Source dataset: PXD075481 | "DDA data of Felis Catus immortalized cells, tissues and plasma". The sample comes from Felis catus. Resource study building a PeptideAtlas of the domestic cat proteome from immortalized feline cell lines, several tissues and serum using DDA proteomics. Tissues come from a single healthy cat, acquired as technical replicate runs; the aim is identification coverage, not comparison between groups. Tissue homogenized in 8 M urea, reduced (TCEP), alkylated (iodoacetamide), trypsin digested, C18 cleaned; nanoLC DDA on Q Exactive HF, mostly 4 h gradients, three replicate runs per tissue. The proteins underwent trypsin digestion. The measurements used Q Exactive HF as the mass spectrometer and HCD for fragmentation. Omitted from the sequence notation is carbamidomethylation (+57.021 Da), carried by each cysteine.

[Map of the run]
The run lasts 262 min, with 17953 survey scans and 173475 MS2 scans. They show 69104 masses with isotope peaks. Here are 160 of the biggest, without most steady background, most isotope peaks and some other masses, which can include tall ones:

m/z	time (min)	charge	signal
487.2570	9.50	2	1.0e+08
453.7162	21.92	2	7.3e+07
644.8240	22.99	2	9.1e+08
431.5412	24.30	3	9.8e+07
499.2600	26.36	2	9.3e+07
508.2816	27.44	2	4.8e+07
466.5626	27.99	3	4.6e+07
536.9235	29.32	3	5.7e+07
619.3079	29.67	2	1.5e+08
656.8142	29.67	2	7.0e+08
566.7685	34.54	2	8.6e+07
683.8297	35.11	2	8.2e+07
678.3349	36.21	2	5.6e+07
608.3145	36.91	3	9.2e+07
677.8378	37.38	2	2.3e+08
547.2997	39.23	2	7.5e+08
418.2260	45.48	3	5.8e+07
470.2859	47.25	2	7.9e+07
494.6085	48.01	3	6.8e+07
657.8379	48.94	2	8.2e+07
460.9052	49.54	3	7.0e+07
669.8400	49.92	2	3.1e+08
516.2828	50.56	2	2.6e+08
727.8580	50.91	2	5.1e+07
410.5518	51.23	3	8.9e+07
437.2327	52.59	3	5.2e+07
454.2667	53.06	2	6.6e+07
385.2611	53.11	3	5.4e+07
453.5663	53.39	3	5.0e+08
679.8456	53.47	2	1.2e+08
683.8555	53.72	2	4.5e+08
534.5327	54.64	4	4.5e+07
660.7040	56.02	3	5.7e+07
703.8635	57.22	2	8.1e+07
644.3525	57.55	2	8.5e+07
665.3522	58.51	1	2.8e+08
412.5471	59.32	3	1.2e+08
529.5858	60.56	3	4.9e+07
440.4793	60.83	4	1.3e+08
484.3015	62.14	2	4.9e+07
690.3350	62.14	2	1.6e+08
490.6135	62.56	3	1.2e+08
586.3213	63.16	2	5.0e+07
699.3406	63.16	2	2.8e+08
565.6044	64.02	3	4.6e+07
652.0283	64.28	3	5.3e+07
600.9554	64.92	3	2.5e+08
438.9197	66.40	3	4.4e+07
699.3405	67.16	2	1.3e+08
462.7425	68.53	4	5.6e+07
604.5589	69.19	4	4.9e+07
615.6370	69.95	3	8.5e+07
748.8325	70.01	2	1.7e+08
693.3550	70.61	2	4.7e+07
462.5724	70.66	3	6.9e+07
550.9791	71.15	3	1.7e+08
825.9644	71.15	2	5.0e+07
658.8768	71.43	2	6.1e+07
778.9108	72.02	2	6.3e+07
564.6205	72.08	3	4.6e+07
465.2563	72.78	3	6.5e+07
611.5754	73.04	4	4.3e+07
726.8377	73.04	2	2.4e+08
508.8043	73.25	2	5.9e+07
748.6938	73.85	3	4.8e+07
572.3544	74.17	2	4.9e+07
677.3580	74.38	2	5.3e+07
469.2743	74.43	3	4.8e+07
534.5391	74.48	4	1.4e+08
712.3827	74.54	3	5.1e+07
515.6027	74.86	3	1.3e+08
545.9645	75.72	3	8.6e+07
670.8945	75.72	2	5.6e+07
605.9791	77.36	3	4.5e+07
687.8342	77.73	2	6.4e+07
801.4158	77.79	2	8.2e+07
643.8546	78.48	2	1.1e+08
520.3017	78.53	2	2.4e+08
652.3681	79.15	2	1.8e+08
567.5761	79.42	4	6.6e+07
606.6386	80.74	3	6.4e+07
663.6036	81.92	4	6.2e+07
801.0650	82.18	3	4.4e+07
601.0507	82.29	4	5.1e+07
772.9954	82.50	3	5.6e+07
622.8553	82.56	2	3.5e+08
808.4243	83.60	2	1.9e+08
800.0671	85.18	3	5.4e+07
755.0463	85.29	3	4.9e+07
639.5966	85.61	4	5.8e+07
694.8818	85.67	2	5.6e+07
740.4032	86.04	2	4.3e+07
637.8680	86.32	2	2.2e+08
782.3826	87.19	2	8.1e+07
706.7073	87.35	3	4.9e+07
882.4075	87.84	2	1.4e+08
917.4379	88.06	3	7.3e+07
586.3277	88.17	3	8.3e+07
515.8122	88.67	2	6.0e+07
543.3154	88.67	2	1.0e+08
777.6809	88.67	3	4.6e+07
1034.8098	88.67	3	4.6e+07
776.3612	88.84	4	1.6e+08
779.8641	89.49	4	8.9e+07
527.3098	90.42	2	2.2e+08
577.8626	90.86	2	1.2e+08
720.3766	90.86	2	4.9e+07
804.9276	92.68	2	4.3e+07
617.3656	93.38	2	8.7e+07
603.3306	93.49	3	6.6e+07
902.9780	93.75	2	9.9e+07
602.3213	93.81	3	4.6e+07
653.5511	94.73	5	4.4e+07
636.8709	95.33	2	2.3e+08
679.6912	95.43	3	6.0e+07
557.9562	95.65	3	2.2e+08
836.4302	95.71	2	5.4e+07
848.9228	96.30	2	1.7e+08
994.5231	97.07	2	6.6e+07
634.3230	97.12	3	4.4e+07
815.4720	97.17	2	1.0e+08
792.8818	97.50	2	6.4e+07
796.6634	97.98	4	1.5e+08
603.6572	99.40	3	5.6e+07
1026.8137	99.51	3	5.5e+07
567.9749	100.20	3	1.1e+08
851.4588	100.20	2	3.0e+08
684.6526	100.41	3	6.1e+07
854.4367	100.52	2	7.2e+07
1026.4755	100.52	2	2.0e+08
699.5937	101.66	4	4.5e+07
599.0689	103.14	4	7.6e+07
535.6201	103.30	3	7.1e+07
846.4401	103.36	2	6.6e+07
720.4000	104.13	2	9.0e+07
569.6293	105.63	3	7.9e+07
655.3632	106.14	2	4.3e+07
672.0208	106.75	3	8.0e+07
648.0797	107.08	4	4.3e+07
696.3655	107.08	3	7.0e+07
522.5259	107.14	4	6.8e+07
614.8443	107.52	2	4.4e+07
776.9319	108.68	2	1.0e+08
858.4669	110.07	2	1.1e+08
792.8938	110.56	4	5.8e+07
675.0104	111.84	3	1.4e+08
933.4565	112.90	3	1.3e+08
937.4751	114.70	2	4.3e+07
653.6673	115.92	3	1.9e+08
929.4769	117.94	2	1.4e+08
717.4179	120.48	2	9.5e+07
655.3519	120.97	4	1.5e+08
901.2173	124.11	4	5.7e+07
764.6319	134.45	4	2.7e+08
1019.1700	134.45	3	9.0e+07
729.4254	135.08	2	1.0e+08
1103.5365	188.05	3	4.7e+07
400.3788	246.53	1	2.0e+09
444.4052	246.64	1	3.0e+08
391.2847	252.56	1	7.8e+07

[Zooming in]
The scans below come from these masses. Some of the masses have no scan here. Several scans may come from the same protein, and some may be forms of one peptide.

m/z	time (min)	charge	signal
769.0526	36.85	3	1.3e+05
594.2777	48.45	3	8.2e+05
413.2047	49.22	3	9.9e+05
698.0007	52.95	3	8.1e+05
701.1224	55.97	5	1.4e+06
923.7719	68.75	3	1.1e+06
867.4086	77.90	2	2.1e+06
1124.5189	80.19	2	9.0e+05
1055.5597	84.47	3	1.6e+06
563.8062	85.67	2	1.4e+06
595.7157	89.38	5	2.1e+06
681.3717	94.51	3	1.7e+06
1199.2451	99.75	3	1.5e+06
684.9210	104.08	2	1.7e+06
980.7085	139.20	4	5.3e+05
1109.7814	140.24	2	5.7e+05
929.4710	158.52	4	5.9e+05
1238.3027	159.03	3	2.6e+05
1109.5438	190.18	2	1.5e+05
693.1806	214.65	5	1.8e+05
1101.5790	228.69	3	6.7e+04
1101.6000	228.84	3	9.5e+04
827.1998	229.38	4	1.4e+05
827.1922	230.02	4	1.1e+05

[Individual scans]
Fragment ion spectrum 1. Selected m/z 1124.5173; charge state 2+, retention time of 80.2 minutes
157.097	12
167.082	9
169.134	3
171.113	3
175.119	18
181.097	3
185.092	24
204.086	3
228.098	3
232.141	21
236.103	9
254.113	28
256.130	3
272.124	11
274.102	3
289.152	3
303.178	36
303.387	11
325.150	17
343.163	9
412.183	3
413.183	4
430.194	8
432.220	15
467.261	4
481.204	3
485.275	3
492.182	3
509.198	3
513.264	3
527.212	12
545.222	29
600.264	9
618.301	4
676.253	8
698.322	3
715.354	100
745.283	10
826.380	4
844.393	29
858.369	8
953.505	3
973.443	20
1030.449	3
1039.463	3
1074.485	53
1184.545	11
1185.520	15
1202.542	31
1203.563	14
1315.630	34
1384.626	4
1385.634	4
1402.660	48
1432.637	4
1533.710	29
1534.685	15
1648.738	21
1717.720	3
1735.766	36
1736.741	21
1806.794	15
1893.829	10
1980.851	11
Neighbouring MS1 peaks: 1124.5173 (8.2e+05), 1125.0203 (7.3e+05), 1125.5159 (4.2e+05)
Candidates:
- GLPSSASDMSLQTEEPWEAGR [secure]
Matched peaks: internal-PS-CO 157.097, internal-PS-H2O 167.082, b2 171.113, y1 175.119, internal-PS 185.092, y2 232.141, internal-PSS-H2O 254.113, internal-PSS 272.124, internal-ASD 274.102, y3 303.178, internal-PSSA 343.163, internal-EPW 413.183, internal-PSSAS 430.194, y4 432.220, a6 485.275, b6 513.264, internal-PSSASD 545.222, y5 618.301, y6-NH3 698.322, y6 715.354, y7-H2O 826.380, y7 844.393, y8 973.443, y19-H2O(2+) 1030.449, y19(2+) 1039.463, y9 1074.485, y10-H2O 1184.545, y10-NH3 1185.520, y10 1202.542, y11 1315.630, y12-NH3 1385.634, y12 1402.660, y13 1533.710, y14 1648.738, y15 1735.766, y16 1806.794, y17 1893.829, y18 1980.851

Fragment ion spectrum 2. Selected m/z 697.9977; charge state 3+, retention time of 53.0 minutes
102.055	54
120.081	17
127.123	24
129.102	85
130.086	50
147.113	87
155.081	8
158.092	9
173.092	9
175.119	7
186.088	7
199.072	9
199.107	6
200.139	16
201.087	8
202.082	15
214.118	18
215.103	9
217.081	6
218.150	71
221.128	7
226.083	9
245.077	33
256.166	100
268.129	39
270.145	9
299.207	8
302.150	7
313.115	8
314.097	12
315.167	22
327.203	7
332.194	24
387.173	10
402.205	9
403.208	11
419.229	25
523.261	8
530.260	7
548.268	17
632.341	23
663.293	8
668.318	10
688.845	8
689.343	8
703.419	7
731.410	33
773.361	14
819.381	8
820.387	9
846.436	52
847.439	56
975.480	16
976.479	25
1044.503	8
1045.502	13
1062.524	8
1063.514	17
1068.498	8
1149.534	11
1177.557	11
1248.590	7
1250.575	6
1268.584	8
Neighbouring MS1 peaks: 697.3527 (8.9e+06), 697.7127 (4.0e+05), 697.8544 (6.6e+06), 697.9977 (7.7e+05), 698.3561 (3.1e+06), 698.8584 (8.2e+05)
Candidates:
- ATAEFSTQTPSPTPASDMPR [uncertain]
Matched peaks: Imm-E 102.055, Imm-F 120.081, b2-H2O 155.081, y1-NH3 158.092, b2 173.092, y1 175.119, y3 403.208, y7 773.361

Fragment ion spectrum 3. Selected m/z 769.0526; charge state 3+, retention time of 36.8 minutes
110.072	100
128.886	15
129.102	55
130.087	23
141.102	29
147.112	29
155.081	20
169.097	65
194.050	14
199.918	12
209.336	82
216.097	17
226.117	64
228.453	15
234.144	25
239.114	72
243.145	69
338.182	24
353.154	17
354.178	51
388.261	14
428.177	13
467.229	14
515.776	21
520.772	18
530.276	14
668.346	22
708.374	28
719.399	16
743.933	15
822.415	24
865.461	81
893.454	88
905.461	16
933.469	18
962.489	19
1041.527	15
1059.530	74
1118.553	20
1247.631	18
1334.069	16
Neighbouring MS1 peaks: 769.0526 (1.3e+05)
Candidates:
- AGARPGGTPGAPAGQPGADGESVLSK [probable]
Matched peaks: y1-H2O 129.102, y1-NH3 130.087, y1 147.112, internal-GGT 216.097, internal-PGA 226.117, y2 234.144, internal-PAGQ 354.178, y11(2+) 530.276, b8 668.346, y7 719.399, b10 822.415, a11 865.461, b11 893.454, y9 905.461, y10 962.489, y11-H2O 1041.527, y11 1059.530, b14 1118.553

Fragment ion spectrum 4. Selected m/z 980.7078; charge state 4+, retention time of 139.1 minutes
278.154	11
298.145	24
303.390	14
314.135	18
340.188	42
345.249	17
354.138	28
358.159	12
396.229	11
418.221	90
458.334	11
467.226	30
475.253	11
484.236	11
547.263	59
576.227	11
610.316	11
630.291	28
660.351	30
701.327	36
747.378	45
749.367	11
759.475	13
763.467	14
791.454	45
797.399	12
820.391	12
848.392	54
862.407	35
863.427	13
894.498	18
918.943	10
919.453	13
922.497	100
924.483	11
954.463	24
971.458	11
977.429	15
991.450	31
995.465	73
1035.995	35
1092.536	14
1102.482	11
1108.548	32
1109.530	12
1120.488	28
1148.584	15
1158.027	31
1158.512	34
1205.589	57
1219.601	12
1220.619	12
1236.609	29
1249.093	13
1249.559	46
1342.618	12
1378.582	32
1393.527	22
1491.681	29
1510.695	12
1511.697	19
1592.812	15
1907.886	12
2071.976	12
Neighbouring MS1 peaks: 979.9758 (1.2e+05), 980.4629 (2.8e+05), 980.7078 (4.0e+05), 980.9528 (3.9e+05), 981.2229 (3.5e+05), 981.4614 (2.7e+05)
Candidates:
- RPHSLSIMPEAYDSDEELEDILEEEEDSLEWGR picked at isotope +1 [secure]
Matched peaks: internal-LED 358.159, b7(2+) 396.229, y3 418.221, y4 547.263, b11(2+) 610.316, y5 660.351, y6 747.378, b13(2+) 749.367, b7 791.454, y7 862.407, a8 894.498, b8 922.497, y8 991.450, b18(2+) 1035.995, y9-H2O 1102.482, y9 1120.488, b10 1148.584, b20(2+) 1158.027, y11 1378.582, y12 1491.681

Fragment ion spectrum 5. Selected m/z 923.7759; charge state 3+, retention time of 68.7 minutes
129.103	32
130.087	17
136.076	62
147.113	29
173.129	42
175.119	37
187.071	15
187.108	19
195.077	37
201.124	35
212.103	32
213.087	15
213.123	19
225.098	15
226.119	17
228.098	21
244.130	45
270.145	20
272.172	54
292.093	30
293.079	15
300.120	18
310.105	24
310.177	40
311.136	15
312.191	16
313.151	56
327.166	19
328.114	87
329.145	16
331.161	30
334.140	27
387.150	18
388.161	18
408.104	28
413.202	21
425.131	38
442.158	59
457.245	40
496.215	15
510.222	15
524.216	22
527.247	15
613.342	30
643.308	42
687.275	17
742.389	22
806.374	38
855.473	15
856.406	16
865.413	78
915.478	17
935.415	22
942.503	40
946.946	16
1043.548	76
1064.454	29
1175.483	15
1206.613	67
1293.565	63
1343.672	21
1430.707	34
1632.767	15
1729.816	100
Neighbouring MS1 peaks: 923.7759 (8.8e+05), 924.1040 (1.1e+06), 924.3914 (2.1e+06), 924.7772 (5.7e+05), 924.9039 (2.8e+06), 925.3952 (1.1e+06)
Candidates:
- SGVSLSSASTYPSDSHYTSLEQNVPR [secure]
Matched peaks: Imm-Y 136.076, internal-SL-CO 173.129, y1 175.119, internal-VS 187.108, internal-SL 201.124, internal-SH 225.098, b3-H2O 226.119, b3 244.130, y2 272.172, internal-PSD 300.120, b4-H2O 313.151, b4 331.161, internal-PSDS 387.150, internal-SHY 388.161, y5 613.342, internal-PSDSHY 687.275, y6 742.389, y7 855.473, y15-H2O(2+) 856.406, y15(2+) 865.413, y8 942.503, y16(2+) 946.946, y9 1043.548, y10 1206.613, y11 1343.672, y12 1430.707, y14 1632.767, y15 1729.816
Further peaks fit a co-eluting peptide: NPDDITQEEYGEFYK, 2+, precursor 924.39. Ions: y1 147.113, b2 212.103, y2 310.177, b4 442.158, y3 457.245, y5 643.308, y6 806.374, y7 935.415, y8 1064.454, y10 1293.565

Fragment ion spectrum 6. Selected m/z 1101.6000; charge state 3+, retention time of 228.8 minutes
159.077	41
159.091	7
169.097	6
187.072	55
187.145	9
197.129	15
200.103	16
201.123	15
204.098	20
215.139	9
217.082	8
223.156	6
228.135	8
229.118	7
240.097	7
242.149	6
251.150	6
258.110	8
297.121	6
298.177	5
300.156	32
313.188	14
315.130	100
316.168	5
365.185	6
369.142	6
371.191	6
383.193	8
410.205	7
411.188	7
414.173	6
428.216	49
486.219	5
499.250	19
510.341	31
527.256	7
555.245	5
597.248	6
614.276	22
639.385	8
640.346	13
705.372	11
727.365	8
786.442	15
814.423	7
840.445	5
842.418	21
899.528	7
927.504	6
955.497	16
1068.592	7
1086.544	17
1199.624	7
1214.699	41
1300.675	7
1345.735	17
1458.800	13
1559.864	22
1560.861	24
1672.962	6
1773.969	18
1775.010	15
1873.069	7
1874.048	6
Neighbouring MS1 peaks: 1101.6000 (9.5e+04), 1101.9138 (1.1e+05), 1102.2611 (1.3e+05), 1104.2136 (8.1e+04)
Candidates:
- DAQIADILSTSESVVTITIMPAFIFEHIIK [secure]
Matched peaks: a2 159.077, internal-PA 169.097, b2 187.072, y3(2+) 187.145, internal-TI-H2O 197.129, internal-AQ 200.103, internal-LS 201.123, internal-TI 215.139, internal-SE 217.082, internal-HI-CO 223.156, internal-DI 229.118, internal-QI 242.149, internal-HI 251.150, b3-H2O 297.121, internal-IAD 300.156, internal-AQI 313.188, b3 315.130, internal-PAF 316.168, b4-H2O 410.205, b4-NH3 411.188, b4 428.216, b5 499.250, y4 510.341, b6-NH3 597.248, b6 614.276, y5 639.385, b7 727.365, y6 786.442, b8 840.445, y7 899.528, y10 1214.699, y11 1345.735, y12 1458.800, y13 1559.864, y13+i 1560.861, y14 1672.962, y15 1773.969, y16 1873.069

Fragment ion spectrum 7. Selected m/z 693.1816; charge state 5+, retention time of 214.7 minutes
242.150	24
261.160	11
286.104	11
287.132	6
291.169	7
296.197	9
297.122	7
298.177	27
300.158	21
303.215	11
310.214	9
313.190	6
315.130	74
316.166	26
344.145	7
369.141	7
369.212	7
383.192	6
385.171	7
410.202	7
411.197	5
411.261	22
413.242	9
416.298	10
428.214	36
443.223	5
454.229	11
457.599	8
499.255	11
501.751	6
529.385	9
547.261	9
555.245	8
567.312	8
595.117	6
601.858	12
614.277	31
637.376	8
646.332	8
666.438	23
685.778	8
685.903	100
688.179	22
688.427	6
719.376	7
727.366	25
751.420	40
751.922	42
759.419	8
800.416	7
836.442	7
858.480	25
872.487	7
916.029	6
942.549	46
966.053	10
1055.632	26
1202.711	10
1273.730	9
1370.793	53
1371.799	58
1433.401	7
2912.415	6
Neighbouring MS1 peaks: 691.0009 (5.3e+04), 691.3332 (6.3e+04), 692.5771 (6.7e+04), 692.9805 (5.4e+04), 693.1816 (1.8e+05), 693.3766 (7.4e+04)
Candidates:
- DAQIADILSTSESVVTITIMPAFIFEHIIKR picked at isotope +3 [secure]
Matched peaks: internal-QI 242.150, internal-FI 261.160, a3 287.132, b3-H2O 297.122, y2 303.215, b3 315.130, internal-PAF 316.166, b4-H2O 410.202, internal-IADI 413.242, y3 416.298, b4 428.214, y11(3+) 457.599, b5 499.255, y4 529.385, y9(2+) 601.858, b6 614.277, y10(2+) 637.376, y5 666.438, y11(2+) 685.903, b7 727.366, y12(2+) 751.420, y12(2+)+i 751.922, y14(2+) 858.480, y7 942.549, y8 1055.632, y9 1202.711, y10 1273.730, y11 1370.793, y11+i 1371.799

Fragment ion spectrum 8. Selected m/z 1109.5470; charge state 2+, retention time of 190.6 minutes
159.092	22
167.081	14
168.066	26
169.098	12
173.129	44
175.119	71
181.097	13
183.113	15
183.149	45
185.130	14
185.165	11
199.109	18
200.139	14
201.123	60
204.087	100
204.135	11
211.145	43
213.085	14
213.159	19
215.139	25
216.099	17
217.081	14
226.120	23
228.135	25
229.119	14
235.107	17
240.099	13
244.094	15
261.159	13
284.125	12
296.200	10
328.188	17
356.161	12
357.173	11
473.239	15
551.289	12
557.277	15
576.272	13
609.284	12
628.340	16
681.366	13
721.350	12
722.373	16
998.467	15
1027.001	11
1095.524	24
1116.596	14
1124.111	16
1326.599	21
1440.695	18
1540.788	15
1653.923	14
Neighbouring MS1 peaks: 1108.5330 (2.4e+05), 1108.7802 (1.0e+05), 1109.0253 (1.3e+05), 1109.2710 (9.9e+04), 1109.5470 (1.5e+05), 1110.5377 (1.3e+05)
Candidates: no reliable match

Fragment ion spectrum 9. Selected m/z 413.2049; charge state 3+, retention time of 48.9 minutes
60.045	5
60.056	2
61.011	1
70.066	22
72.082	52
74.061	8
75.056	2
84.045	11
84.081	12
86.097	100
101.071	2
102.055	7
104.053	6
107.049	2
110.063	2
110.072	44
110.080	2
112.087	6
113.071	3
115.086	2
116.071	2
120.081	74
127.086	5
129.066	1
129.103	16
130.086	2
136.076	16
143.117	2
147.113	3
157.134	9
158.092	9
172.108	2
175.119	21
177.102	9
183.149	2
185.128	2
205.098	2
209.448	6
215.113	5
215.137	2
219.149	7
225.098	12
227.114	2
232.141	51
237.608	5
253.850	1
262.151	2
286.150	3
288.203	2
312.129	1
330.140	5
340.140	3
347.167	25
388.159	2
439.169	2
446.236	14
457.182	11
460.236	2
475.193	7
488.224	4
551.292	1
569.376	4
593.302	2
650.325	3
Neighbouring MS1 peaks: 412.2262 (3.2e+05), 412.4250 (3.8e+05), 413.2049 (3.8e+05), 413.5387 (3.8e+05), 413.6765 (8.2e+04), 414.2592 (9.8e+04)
Candidates:
- HSYSLGFVDGR [secure]
Matched peaks: Imm-S 60.045, Imm-V 72.082, Imm-L/I 86.097, Imm-H 110.072, Imm-R-NH3 112.087, Imm-F 120.081, Imm-Y 136.076, y1-NH3 158.092, y1 175.119, internal-GF-CO 177.102, internal-GF 205.098, y2-NH3 215.113, b2 225.098, y2 232.141, y3-NH3 330.140, y3 347.167, b3 388.159, y4 446.236, b4-H2O 457.182, b4 475.193, y5 593.302, y6 650.325

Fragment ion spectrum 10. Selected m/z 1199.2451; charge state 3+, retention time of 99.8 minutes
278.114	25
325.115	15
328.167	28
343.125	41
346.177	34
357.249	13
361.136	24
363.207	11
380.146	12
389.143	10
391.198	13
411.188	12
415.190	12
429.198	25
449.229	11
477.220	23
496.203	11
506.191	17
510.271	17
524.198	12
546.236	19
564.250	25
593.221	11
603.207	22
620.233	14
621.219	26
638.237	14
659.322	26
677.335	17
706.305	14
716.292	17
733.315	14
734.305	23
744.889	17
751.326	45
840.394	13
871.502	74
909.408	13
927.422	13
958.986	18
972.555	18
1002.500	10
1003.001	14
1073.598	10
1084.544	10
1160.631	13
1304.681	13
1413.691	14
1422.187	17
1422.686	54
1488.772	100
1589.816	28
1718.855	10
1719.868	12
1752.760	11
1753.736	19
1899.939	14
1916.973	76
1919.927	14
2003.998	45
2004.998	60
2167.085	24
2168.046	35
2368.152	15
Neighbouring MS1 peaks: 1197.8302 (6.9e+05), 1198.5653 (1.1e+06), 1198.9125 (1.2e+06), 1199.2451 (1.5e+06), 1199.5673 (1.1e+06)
Candidates:
- SGSEYNLPTFMSLYSPTETPSGSSTTPSSSRPLK picked at isotope +2 [probable]
Matched peaks: internal-YN 278.114, internal-PTF-H2O 328.167, b4-H2O 343.125, internal-PTF 346.177, y3 357.249, b4 361.136, internal-SEY 380.146, internal-YNL 391.198, internal-PTET 429.198, internal-PTFM 477.220, a5 496.203, b5-H2O 506.191, b5 524.198, internal-PTFMS 564.250, b6-H2O 620.233, b6-NH3 621.219, b6 638.237, internal-PTFMSL 677.335, b7-H2O 733.315, b7-NH3 734.305, y15(2+) 744.889, b7 751.326, y8 871.502, y19(2+) 958.986, y9 972.555, y20(2+) 1002.500, y20(2+)+i 1003.001, y10 1073.598, y11 1160.631, y13 1304.681, y27-NH3(2+) 1413.691, y27(2+) 1422.187, y27(2+)+i 1422.686, y15 1488.772, y16 1589.816, y17 1718.855, y17+i 1719.868, y19-NH3 1899.939, y19 1916.973, y20 2003.998, y20+i 2004.998, y21 2167.085

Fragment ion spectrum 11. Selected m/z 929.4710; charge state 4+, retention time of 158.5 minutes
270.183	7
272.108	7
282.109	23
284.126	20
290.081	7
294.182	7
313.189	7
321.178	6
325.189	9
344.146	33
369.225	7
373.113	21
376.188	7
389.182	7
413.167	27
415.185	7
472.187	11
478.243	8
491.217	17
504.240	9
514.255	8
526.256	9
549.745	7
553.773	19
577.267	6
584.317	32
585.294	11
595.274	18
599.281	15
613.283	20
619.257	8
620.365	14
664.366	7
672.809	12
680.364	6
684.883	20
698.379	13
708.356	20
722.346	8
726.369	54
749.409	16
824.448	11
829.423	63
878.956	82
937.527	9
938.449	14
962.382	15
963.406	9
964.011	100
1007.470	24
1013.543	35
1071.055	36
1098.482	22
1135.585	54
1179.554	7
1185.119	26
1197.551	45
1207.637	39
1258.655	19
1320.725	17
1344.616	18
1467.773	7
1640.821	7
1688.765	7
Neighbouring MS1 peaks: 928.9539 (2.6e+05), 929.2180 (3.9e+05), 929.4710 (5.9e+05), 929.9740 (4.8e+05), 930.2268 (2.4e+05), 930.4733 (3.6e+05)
Candidates:
- LPADESLPDCVFVEDVAVVCEETALITRPGAPSR picked at isotope +2 [probable]
- PLADESLPDCVFVEDVAVVCEETALITRPGAPSR picked at isotope +2 [outside chance]
Matched peaks (top candidate): internal-VAV 270.183, internal-PAD 284.126, internal-CE 290.081, internal-VED 344.146, internal-FVE 376.188, internal-PADE 413.167, internal-EDVA 415.185, internal-PDCV 472.187, internal-FVED 491.217, b5 526.256, y6 584.317, a6 585.294, b6-H2O 595.274, b6 613.283, internal-PDCVF 619.257, y12(2+) 620.365, y13(2+) 684.883, a7 698.379, b7-H2O 708.356, b7 726.369, y14(2+) 749.409, y8-NH3 824.448, y15(2+) 829.423, y16(2+) 878.956, y9-NH3 937.527, b9 938.449, y18(2+) 964.011, y19(2+) 1013.543, y20(2+) 1071.055, b10 1098.482, y21(2+) 1135.585, y22(2+) 1185.119, b11 1197.551, y23(2+) 1258.655, b12 1344.616, y15-NH3 1640.821

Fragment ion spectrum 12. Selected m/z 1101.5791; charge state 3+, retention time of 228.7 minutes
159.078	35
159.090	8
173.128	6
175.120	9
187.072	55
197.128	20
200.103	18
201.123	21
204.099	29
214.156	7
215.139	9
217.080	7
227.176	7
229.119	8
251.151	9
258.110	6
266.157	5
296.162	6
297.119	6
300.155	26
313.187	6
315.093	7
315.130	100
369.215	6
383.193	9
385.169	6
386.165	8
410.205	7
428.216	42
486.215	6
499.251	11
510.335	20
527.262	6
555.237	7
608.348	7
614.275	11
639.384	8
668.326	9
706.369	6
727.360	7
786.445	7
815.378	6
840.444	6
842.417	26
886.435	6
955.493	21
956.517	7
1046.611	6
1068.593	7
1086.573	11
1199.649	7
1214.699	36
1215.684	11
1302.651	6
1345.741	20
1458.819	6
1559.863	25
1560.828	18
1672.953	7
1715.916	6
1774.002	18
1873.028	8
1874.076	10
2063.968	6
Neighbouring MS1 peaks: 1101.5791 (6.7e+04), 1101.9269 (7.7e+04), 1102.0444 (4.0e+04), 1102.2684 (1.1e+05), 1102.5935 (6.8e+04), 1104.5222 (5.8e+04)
The same precursor as scan 6 and at about the same time. The peaks in common include scan 6's y5, y6, y10, y11, y12, y13, y14 and y15.
Candidates:
- DAQIADILSTSESVVTITIMPAFIFEHIIK [secure]
Matched peaks: a2 159.078, internal-LS-CO 173.128, b2 187.072, internal-TI-H2O 197.128, internal-AQ 200.103, internal-LS 201.123, internal-TI 215.139, internal-SE 217.080, internal-IL 227.176, internal-DI 229.119, internal-HI 251.151, b3-H2O 297.119, internal-IAD 300.155, internal-AQI 313.187, b3 315.130, b4-H2O 410.205, b4 428.216, b5 499.251, y4 510.335, internal-IFEH 527.262, b6 614.275, y5 639.384, b7 727.360, y6 786.445, b8 840.444, y8 1046.611, y10 1214.699, y11 1345.741, y12 1458.819, y13 1559.863, y14 1672.953, y15 1774.002, y16 1873.028

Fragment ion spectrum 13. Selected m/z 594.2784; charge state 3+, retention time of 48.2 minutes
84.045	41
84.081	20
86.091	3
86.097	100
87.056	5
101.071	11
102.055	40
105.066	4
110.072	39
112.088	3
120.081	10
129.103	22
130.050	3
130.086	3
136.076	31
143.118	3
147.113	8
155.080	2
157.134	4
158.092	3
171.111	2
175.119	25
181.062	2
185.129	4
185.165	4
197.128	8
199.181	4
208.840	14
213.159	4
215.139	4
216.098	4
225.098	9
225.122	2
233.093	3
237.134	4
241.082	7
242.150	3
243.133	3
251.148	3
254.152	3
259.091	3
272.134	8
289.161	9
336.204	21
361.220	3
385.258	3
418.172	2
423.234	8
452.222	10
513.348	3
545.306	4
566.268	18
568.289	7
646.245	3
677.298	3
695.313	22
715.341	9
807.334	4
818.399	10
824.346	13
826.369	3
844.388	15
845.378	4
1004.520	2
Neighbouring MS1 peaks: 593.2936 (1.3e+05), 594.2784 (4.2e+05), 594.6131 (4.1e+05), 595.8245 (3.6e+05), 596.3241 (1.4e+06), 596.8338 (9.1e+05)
Candidates:
- VVHSYEELEENYNR [secure]
Matched peaks: Imm-E-H2O 84.045, Imm-L/I 86.097, Imm-N 87.056, Imm-E 102.055, Imm-H 110.072, Imm-R-NH3 112.088, Imm-Y 136.076, y1-NH3 158.092, y1 175.119, internal-EL-CO 215.139, internal-HS 225.098, internal-EL-H2O 225.122, internal-VH 237.134, internal-EE-H2O 241.082, internal-EL 243.133, internal-EE 259.091, y2-NH3 272.134, y2 289.161, b3 336.204, b4 423.234, y3 452.222, y4 566.268, b5-H2O 568.289, y5-H2O 677.298, y5 695.313, b6 715.341, y6-NH3 807.334, y6 824.346, b7-H2O 826.369, b7 844.388

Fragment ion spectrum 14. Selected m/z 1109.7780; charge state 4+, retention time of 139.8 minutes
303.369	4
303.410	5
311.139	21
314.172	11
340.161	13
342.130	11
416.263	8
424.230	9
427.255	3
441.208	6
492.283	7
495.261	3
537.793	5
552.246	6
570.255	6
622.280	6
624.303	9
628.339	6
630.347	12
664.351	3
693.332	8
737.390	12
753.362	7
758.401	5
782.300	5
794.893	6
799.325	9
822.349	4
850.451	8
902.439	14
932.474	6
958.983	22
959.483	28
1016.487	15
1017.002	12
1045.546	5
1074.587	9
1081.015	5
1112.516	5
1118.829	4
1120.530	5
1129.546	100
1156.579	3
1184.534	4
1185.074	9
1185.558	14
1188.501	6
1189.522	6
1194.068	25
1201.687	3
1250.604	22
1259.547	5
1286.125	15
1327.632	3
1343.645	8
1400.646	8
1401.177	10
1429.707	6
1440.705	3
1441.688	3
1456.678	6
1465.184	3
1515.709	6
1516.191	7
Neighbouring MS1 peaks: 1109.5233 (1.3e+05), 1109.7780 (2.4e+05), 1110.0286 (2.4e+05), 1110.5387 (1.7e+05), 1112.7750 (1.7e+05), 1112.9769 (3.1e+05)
Candidates:
- YFLAELLSEPNQTENDALEPEDLSQAAEQDEMRLELQR picked at isotope +1 [favoured]
- YFLAELLSEPN[Deamidated]QTENDALEPEDLSQAAEQDEMRLELQR [outside chance]
- YFLAELLSEPNQ[Deamidated]TENDALEPEDLSQAAEQDEMRLELQR [outside chance]
Matched peaks (top candidate): b2 311.139, internal-LAE 314.172, internal-PNQ 340.161, internal-PED 342.130, y3 416.263, b3 424.230, internal-LAEL 427.255, internal-PNQT 441.208, b4 495.261, y8(2+) 537.793, internal-PNQTE 570.255, b5 624.303, b6 737.390, y19(3+) 753.362, y13(2+) 794.893, y15(2+) 902.439, y16(2+) 958.983, y16(2+)+i 959.483, y17(2+) 1016.487, y8 1074.587, y18(2+) 1081.015, y19-H2O(2+) 1120.530, y19(2+) 1129.546, y20-H2O(2+) 1185.074, y20-NH3(2+) 1185.558, y20(2+) 1194.068, y21(2+) 1250.604, y22(2+) 1286.125, y23(2+) 1343.645, y24(2+) 1400.646, y25-NH3(2+) 1456.678, y25(2+) 1465.184, y26(2+) 1515.709

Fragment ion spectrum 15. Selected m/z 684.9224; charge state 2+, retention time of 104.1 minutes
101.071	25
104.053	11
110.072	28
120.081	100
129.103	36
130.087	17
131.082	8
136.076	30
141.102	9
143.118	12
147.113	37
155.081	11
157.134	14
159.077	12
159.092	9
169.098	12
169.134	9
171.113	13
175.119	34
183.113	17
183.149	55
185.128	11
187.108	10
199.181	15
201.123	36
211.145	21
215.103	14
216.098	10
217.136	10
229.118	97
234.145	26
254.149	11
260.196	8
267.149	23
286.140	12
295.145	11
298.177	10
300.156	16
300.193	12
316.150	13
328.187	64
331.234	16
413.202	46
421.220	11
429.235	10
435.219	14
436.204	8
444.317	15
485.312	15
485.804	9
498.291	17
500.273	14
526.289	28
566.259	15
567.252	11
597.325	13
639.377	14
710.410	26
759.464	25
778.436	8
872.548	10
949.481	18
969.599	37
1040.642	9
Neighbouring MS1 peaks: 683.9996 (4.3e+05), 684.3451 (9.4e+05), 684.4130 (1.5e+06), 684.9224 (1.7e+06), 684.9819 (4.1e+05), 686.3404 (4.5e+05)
Candidates: unassigned
Part of the spectrum fits: LDVAPISDIIAIK, 2+, precursor 684.41. Ions: y1 147.113, b2 229.118, y2 260.196, b3 328.187, y3 331.234, y4 444.317, y7 759.464, y8 872.548, y9 969.599, y10 1040.642

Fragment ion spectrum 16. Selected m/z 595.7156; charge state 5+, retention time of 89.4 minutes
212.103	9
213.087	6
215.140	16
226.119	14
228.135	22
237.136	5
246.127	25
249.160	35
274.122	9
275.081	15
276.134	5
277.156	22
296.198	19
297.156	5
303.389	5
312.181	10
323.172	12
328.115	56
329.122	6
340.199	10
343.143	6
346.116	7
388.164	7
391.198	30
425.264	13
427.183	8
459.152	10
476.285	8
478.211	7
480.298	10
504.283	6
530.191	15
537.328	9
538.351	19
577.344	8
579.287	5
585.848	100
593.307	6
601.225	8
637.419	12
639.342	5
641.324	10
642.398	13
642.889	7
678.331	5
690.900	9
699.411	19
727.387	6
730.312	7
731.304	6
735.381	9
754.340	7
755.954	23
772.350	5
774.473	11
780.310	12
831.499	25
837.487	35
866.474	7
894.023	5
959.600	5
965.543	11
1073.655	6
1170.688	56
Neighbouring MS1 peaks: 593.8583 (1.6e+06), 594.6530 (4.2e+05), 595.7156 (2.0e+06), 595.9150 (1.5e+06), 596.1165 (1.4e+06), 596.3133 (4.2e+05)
Candidates:
- LTVPDDMAANCIYLNIPNKGHVLLHR [secure]
Matched peaks: internal-PN 212.103, internal-PD 213.087, b2 215.140, internal-LN 228.135, internal-HV 237.136, internal-CI-CO 246.127, internal-IY-CO 249.160, internal-CI 274.122, internal-NC 275.081, internal-IY 277.156, b3-H2O 296.198, y2 312.181, internal-PDD 328.115, internal-PNK 340.199, internal-NCI 388.164, internal-YLN 391.198, y3 425.264, internal-VPDD 427.183, internal-PDDM 459.152, y8(2+) 480.298, internal-IYLN 504.283, internal-PDDMA 530.191, y9(2+) 537.328, y4 538.351, y10-NH3(2+) 577.344, y10(2+) 585.848, y5 637.419, b6 641.324, y11(2+) 642.398, y12-NH3(2+) 690.900, y12(2+) 699.411, b7-H2O 754.340, y13(2+) 755.954, b7 772.350, y6 774.473, y7 831.499, y14(2+) 837.487, y15(2+) 894.023, y8 959.600, y16-NH3(2+) 965.543, y10 1170.688

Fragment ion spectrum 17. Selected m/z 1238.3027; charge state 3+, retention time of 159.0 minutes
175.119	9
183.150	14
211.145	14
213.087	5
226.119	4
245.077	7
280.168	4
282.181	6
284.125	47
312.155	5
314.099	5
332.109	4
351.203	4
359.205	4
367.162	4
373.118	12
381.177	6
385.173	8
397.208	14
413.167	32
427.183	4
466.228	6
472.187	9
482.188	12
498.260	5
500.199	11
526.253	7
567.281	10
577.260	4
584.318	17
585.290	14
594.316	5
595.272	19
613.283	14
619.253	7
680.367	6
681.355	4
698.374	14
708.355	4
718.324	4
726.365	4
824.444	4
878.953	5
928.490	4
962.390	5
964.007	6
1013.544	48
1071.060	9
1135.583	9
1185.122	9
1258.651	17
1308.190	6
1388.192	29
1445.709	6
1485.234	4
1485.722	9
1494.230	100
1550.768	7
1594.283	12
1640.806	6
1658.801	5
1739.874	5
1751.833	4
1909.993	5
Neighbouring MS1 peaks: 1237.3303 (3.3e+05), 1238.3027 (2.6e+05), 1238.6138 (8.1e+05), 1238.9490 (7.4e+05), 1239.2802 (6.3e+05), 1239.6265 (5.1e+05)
Candidates:
- LPADESLPDCVFVEDVAVVCEETALITRPGAPSR [probable]
Matched peaks: y1 175.119, a2 183.150, b2 211.145, internal-PD 213.087, internal-PGA 226.119, internal-DE 245.077, b3 282.181, internal-PAD 284.125, internal-DES-H2O 314.099, internal-DES 332.109, y3 359.205, internal-PDC 373.118, b4 397.208, internal-PADE 413.167, internal-PDCV 472.187, a5 498.260, internal-PADES 500.199, b5 526.253, y6-NH3 567.281, y6 584.318, a6 585.290, b6-H2O 595.272, b6 613.283, internal-PDCVF 619.253, a7 698.374, b7-H2O 708.355, internal-PDCVFV 718.324, b7 726.365, y8-NH3 824.444, y16(2+) 878.953, y17(2+) 928.490, y18(2+) 964.007, y19(2+) 1013.544, y20(2+) 1071.060, y21(2+) 1135.583, y22(2+) 1185.122, y23(2+) 1258.651, y24(2+) 1308.190, y25(2+) 1388.192, y26(2+) 1445.709, y27-H2O(2+) 1485.234, y27-NH3(2+) 1485.722, y27(2+) 1494.230, y28(2+) 1550.768, y29(2+) 1594.283, y15-NH3 1640.806, y30(2+) 1658.801, y16-NH3 1739.874, y32(2+) 1751.833, y18-NH3 1909.993

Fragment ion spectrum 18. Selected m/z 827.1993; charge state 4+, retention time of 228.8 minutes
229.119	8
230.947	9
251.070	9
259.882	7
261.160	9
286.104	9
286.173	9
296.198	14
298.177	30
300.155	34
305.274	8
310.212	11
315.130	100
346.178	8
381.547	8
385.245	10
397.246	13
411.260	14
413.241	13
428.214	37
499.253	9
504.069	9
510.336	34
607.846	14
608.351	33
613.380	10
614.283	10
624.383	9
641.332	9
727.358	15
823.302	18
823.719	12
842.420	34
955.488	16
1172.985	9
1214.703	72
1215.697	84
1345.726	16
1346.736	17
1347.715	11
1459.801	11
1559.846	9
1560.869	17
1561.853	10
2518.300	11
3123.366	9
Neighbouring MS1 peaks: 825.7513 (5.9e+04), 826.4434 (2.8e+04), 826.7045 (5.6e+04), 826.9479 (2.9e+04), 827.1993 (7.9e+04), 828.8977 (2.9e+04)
Candidates:
- DAQIADILSTSESVVTITIMPAFIFEHIIK picked at isotope +3 [probable]
Matched peaks: internal-SVV 286.173, internal-IAD 300.155, b3 315.130, internal-TIM 346.178, internal-IADI 413.241, b4 428.214, b5 499.253, y4 510.336, y10(2+) 607.846, y10(2+)+i 608.351, b6 614.283, b7 727.358, y10 1214.703, y10+i 1215.697, y11 1345.726, y11+i 1346.736, y13 1559.846

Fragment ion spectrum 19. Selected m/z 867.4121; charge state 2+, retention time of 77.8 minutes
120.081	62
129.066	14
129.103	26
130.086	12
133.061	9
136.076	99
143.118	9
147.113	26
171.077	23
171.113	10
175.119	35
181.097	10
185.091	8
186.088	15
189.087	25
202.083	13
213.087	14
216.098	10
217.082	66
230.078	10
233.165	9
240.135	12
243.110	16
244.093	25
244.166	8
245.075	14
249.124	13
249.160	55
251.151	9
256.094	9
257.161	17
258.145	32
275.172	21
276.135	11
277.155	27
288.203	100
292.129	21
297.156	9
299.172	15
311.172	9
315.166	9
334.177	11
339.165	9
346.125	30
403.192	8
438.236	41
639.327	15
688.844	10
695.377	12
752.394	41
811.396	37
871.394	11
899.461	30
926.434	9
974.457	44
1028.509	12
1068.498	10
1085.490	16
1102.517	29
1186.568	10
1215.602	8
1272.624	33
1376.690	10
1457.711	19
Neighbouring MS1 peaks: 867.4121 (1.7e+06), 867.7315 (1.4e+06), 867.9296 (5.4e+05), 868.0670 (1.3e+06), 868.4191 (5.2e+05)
Candidates:
- YLGQGLQYGSYTDLR [probable]
Matched peaks: Imm-Y 136.076, y1 175.119, internal-GQG 243.110, a2 249.160, b2 277.155, y2 288.203, internal-LGQ 299.172, b3 334.177, y7 811.396, y8 974.457, y9-NH3 1085.490, y9 1102.517, y10 1215.602, y11 1272.624, y13 1457.711

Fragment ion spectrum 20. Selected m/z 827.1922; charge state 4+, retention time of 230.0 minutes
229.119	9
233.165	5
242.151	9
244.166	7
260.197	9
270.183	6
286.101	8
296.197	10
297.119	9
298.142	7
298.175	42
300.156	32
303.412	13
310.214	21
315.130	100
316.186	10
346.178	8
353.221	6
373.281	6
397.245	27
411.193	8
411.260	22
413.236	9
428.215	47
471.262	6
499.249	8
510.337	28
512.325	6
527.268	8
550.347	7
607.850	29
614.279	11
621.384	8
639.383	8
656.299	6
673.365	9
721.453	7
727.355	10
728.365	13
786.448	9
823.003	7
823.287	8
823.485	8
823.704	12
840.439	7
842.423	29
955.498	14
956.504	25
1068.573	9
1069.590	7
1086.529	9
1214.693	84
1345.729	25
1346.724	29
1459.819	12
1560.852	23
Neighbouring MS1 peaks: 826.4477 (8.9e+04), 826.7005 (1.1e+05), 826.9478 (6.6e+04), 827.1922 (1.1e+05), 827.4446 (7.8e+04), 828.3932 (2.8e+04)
Candidates:
- DAQIADILSTSESVVTITIMPAFIFEHIIK picked at isotope +3 [probable]
Matched peaks: internal-DI 229.119, internal-QI 242.151, y2 260.197, b3-H2O 297.119, internal-TIT-H2O 298.175, internal-IAD 300.156, b3 315.130, internal-TIT 316.186, internal-TIM 346.178, y3 373.281, b4-NH3 411.193, b4 428.215, b5 499.249, y4 510.337, y10(2+) 607.850, b6 614.279, y5 639.383, y11(2+) 673.365, b7 727.355, b7+i 728.365, y6 786.448, b8 840.439, y10 1214.693, y11 1345.729, y11+i 1346.724

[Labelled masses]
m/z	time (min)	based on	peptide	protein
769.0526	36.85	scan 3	AGARPGGTPGAPAGQPGADGESVLSK	BSN
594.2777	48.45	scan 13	VVHSYEELEENYNR	pyruvate carboxylase (A0ABI8ASF2)
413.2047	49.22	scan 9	HSYSLGFVDGR	BSN
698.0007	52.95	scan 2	ATAEFSTQTPSPTPASDMPR (uncertain)	BSN, if the peptide is right
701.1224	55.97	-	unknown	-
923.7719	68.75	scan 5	SGVSLSSASTYPSDSHYTSLEQNVPR	BSN
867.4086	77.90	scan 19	YLGQGLQYGSYTDLR	BSN
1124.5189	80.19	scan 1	GLPSSASDMSLQTEEPWEAGR	BSN
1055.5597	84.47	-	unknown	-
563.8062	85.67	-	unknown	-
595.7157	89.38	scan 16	LTVPDDMAANCIYLNIPNKGHVLLHR	DDAH1
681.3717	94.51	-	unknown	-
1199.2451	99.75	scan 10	SGSEYNLPTFMSLYSPTETPSGSSTTPSSSRPLK picked at isotope +2	BSN
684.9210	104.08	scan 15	unknown	-
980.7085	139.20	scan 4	RPHSLSIMPEAYDSDEELEDILEEEEDSLEWGR picked at isotope +1	BSN
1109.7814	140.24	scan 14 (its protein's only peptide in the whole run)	YFLAELLSEPNQTENDALEPEDLSQAAEQDEMRLELQR picked at isotope +1 (uncertain)	SST (rests on one peptide)
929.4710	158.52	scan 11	LPADESLPDCVFVEDVAVVCEETALITRPGAPSR picked at isotope +2	DDAH1
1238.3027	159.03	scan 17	LPADESLPDCVFVEDVAVVCEETALITRPGAPSR	DDAH1
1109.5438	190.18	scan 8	unknown	-
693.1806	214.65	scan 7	DAQIADILSTSESVVTITIMPAFIFEHIIKR picked at isotope +3	SDCBP
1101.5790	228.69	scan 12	DAQIADILSTSESVVTITIMPAFIFEHIIK	SDCBP
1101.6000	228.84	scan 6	DAQIADILSTSESVVTITIMPAFIFEHIIK	SDCBP
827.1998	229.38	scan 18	DAQIADILSTSESVVTITIMPAFIFEHIIK picked at isotope +3	SDCBP
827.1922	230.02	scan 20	DAQIADILSTSESVVTITIMPAFIFEHIIK picked at isotope +3	SDCBP

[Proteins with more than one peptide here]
- Scans 1, 3, 4, 5, 9, 10 and 19: 7 peptides of Zinc finger piccolo-type domain-containing protein (BSN, A0ABI7ZKT6). These scans cover residues 761-793, 1150-1183, 2018-2043, 2529-2549, 3203-3228 and 3874-3899 of its 3927 residues. Scan 2 may belong here too.
- Scans 6, 7, 12, 18 and 20: 2 peptides of PDZ domain-containing protein (SDCBP, A0ABI7WBG1). These scans cover residues 255-285 of its 302 residues.
- Scans 11, 16 and 17: 2 peptides of Dimethylargininase (DDAH1, A0ABI7YPM5). These scans cover residues 65-98 and 212-237 of its 374 residues.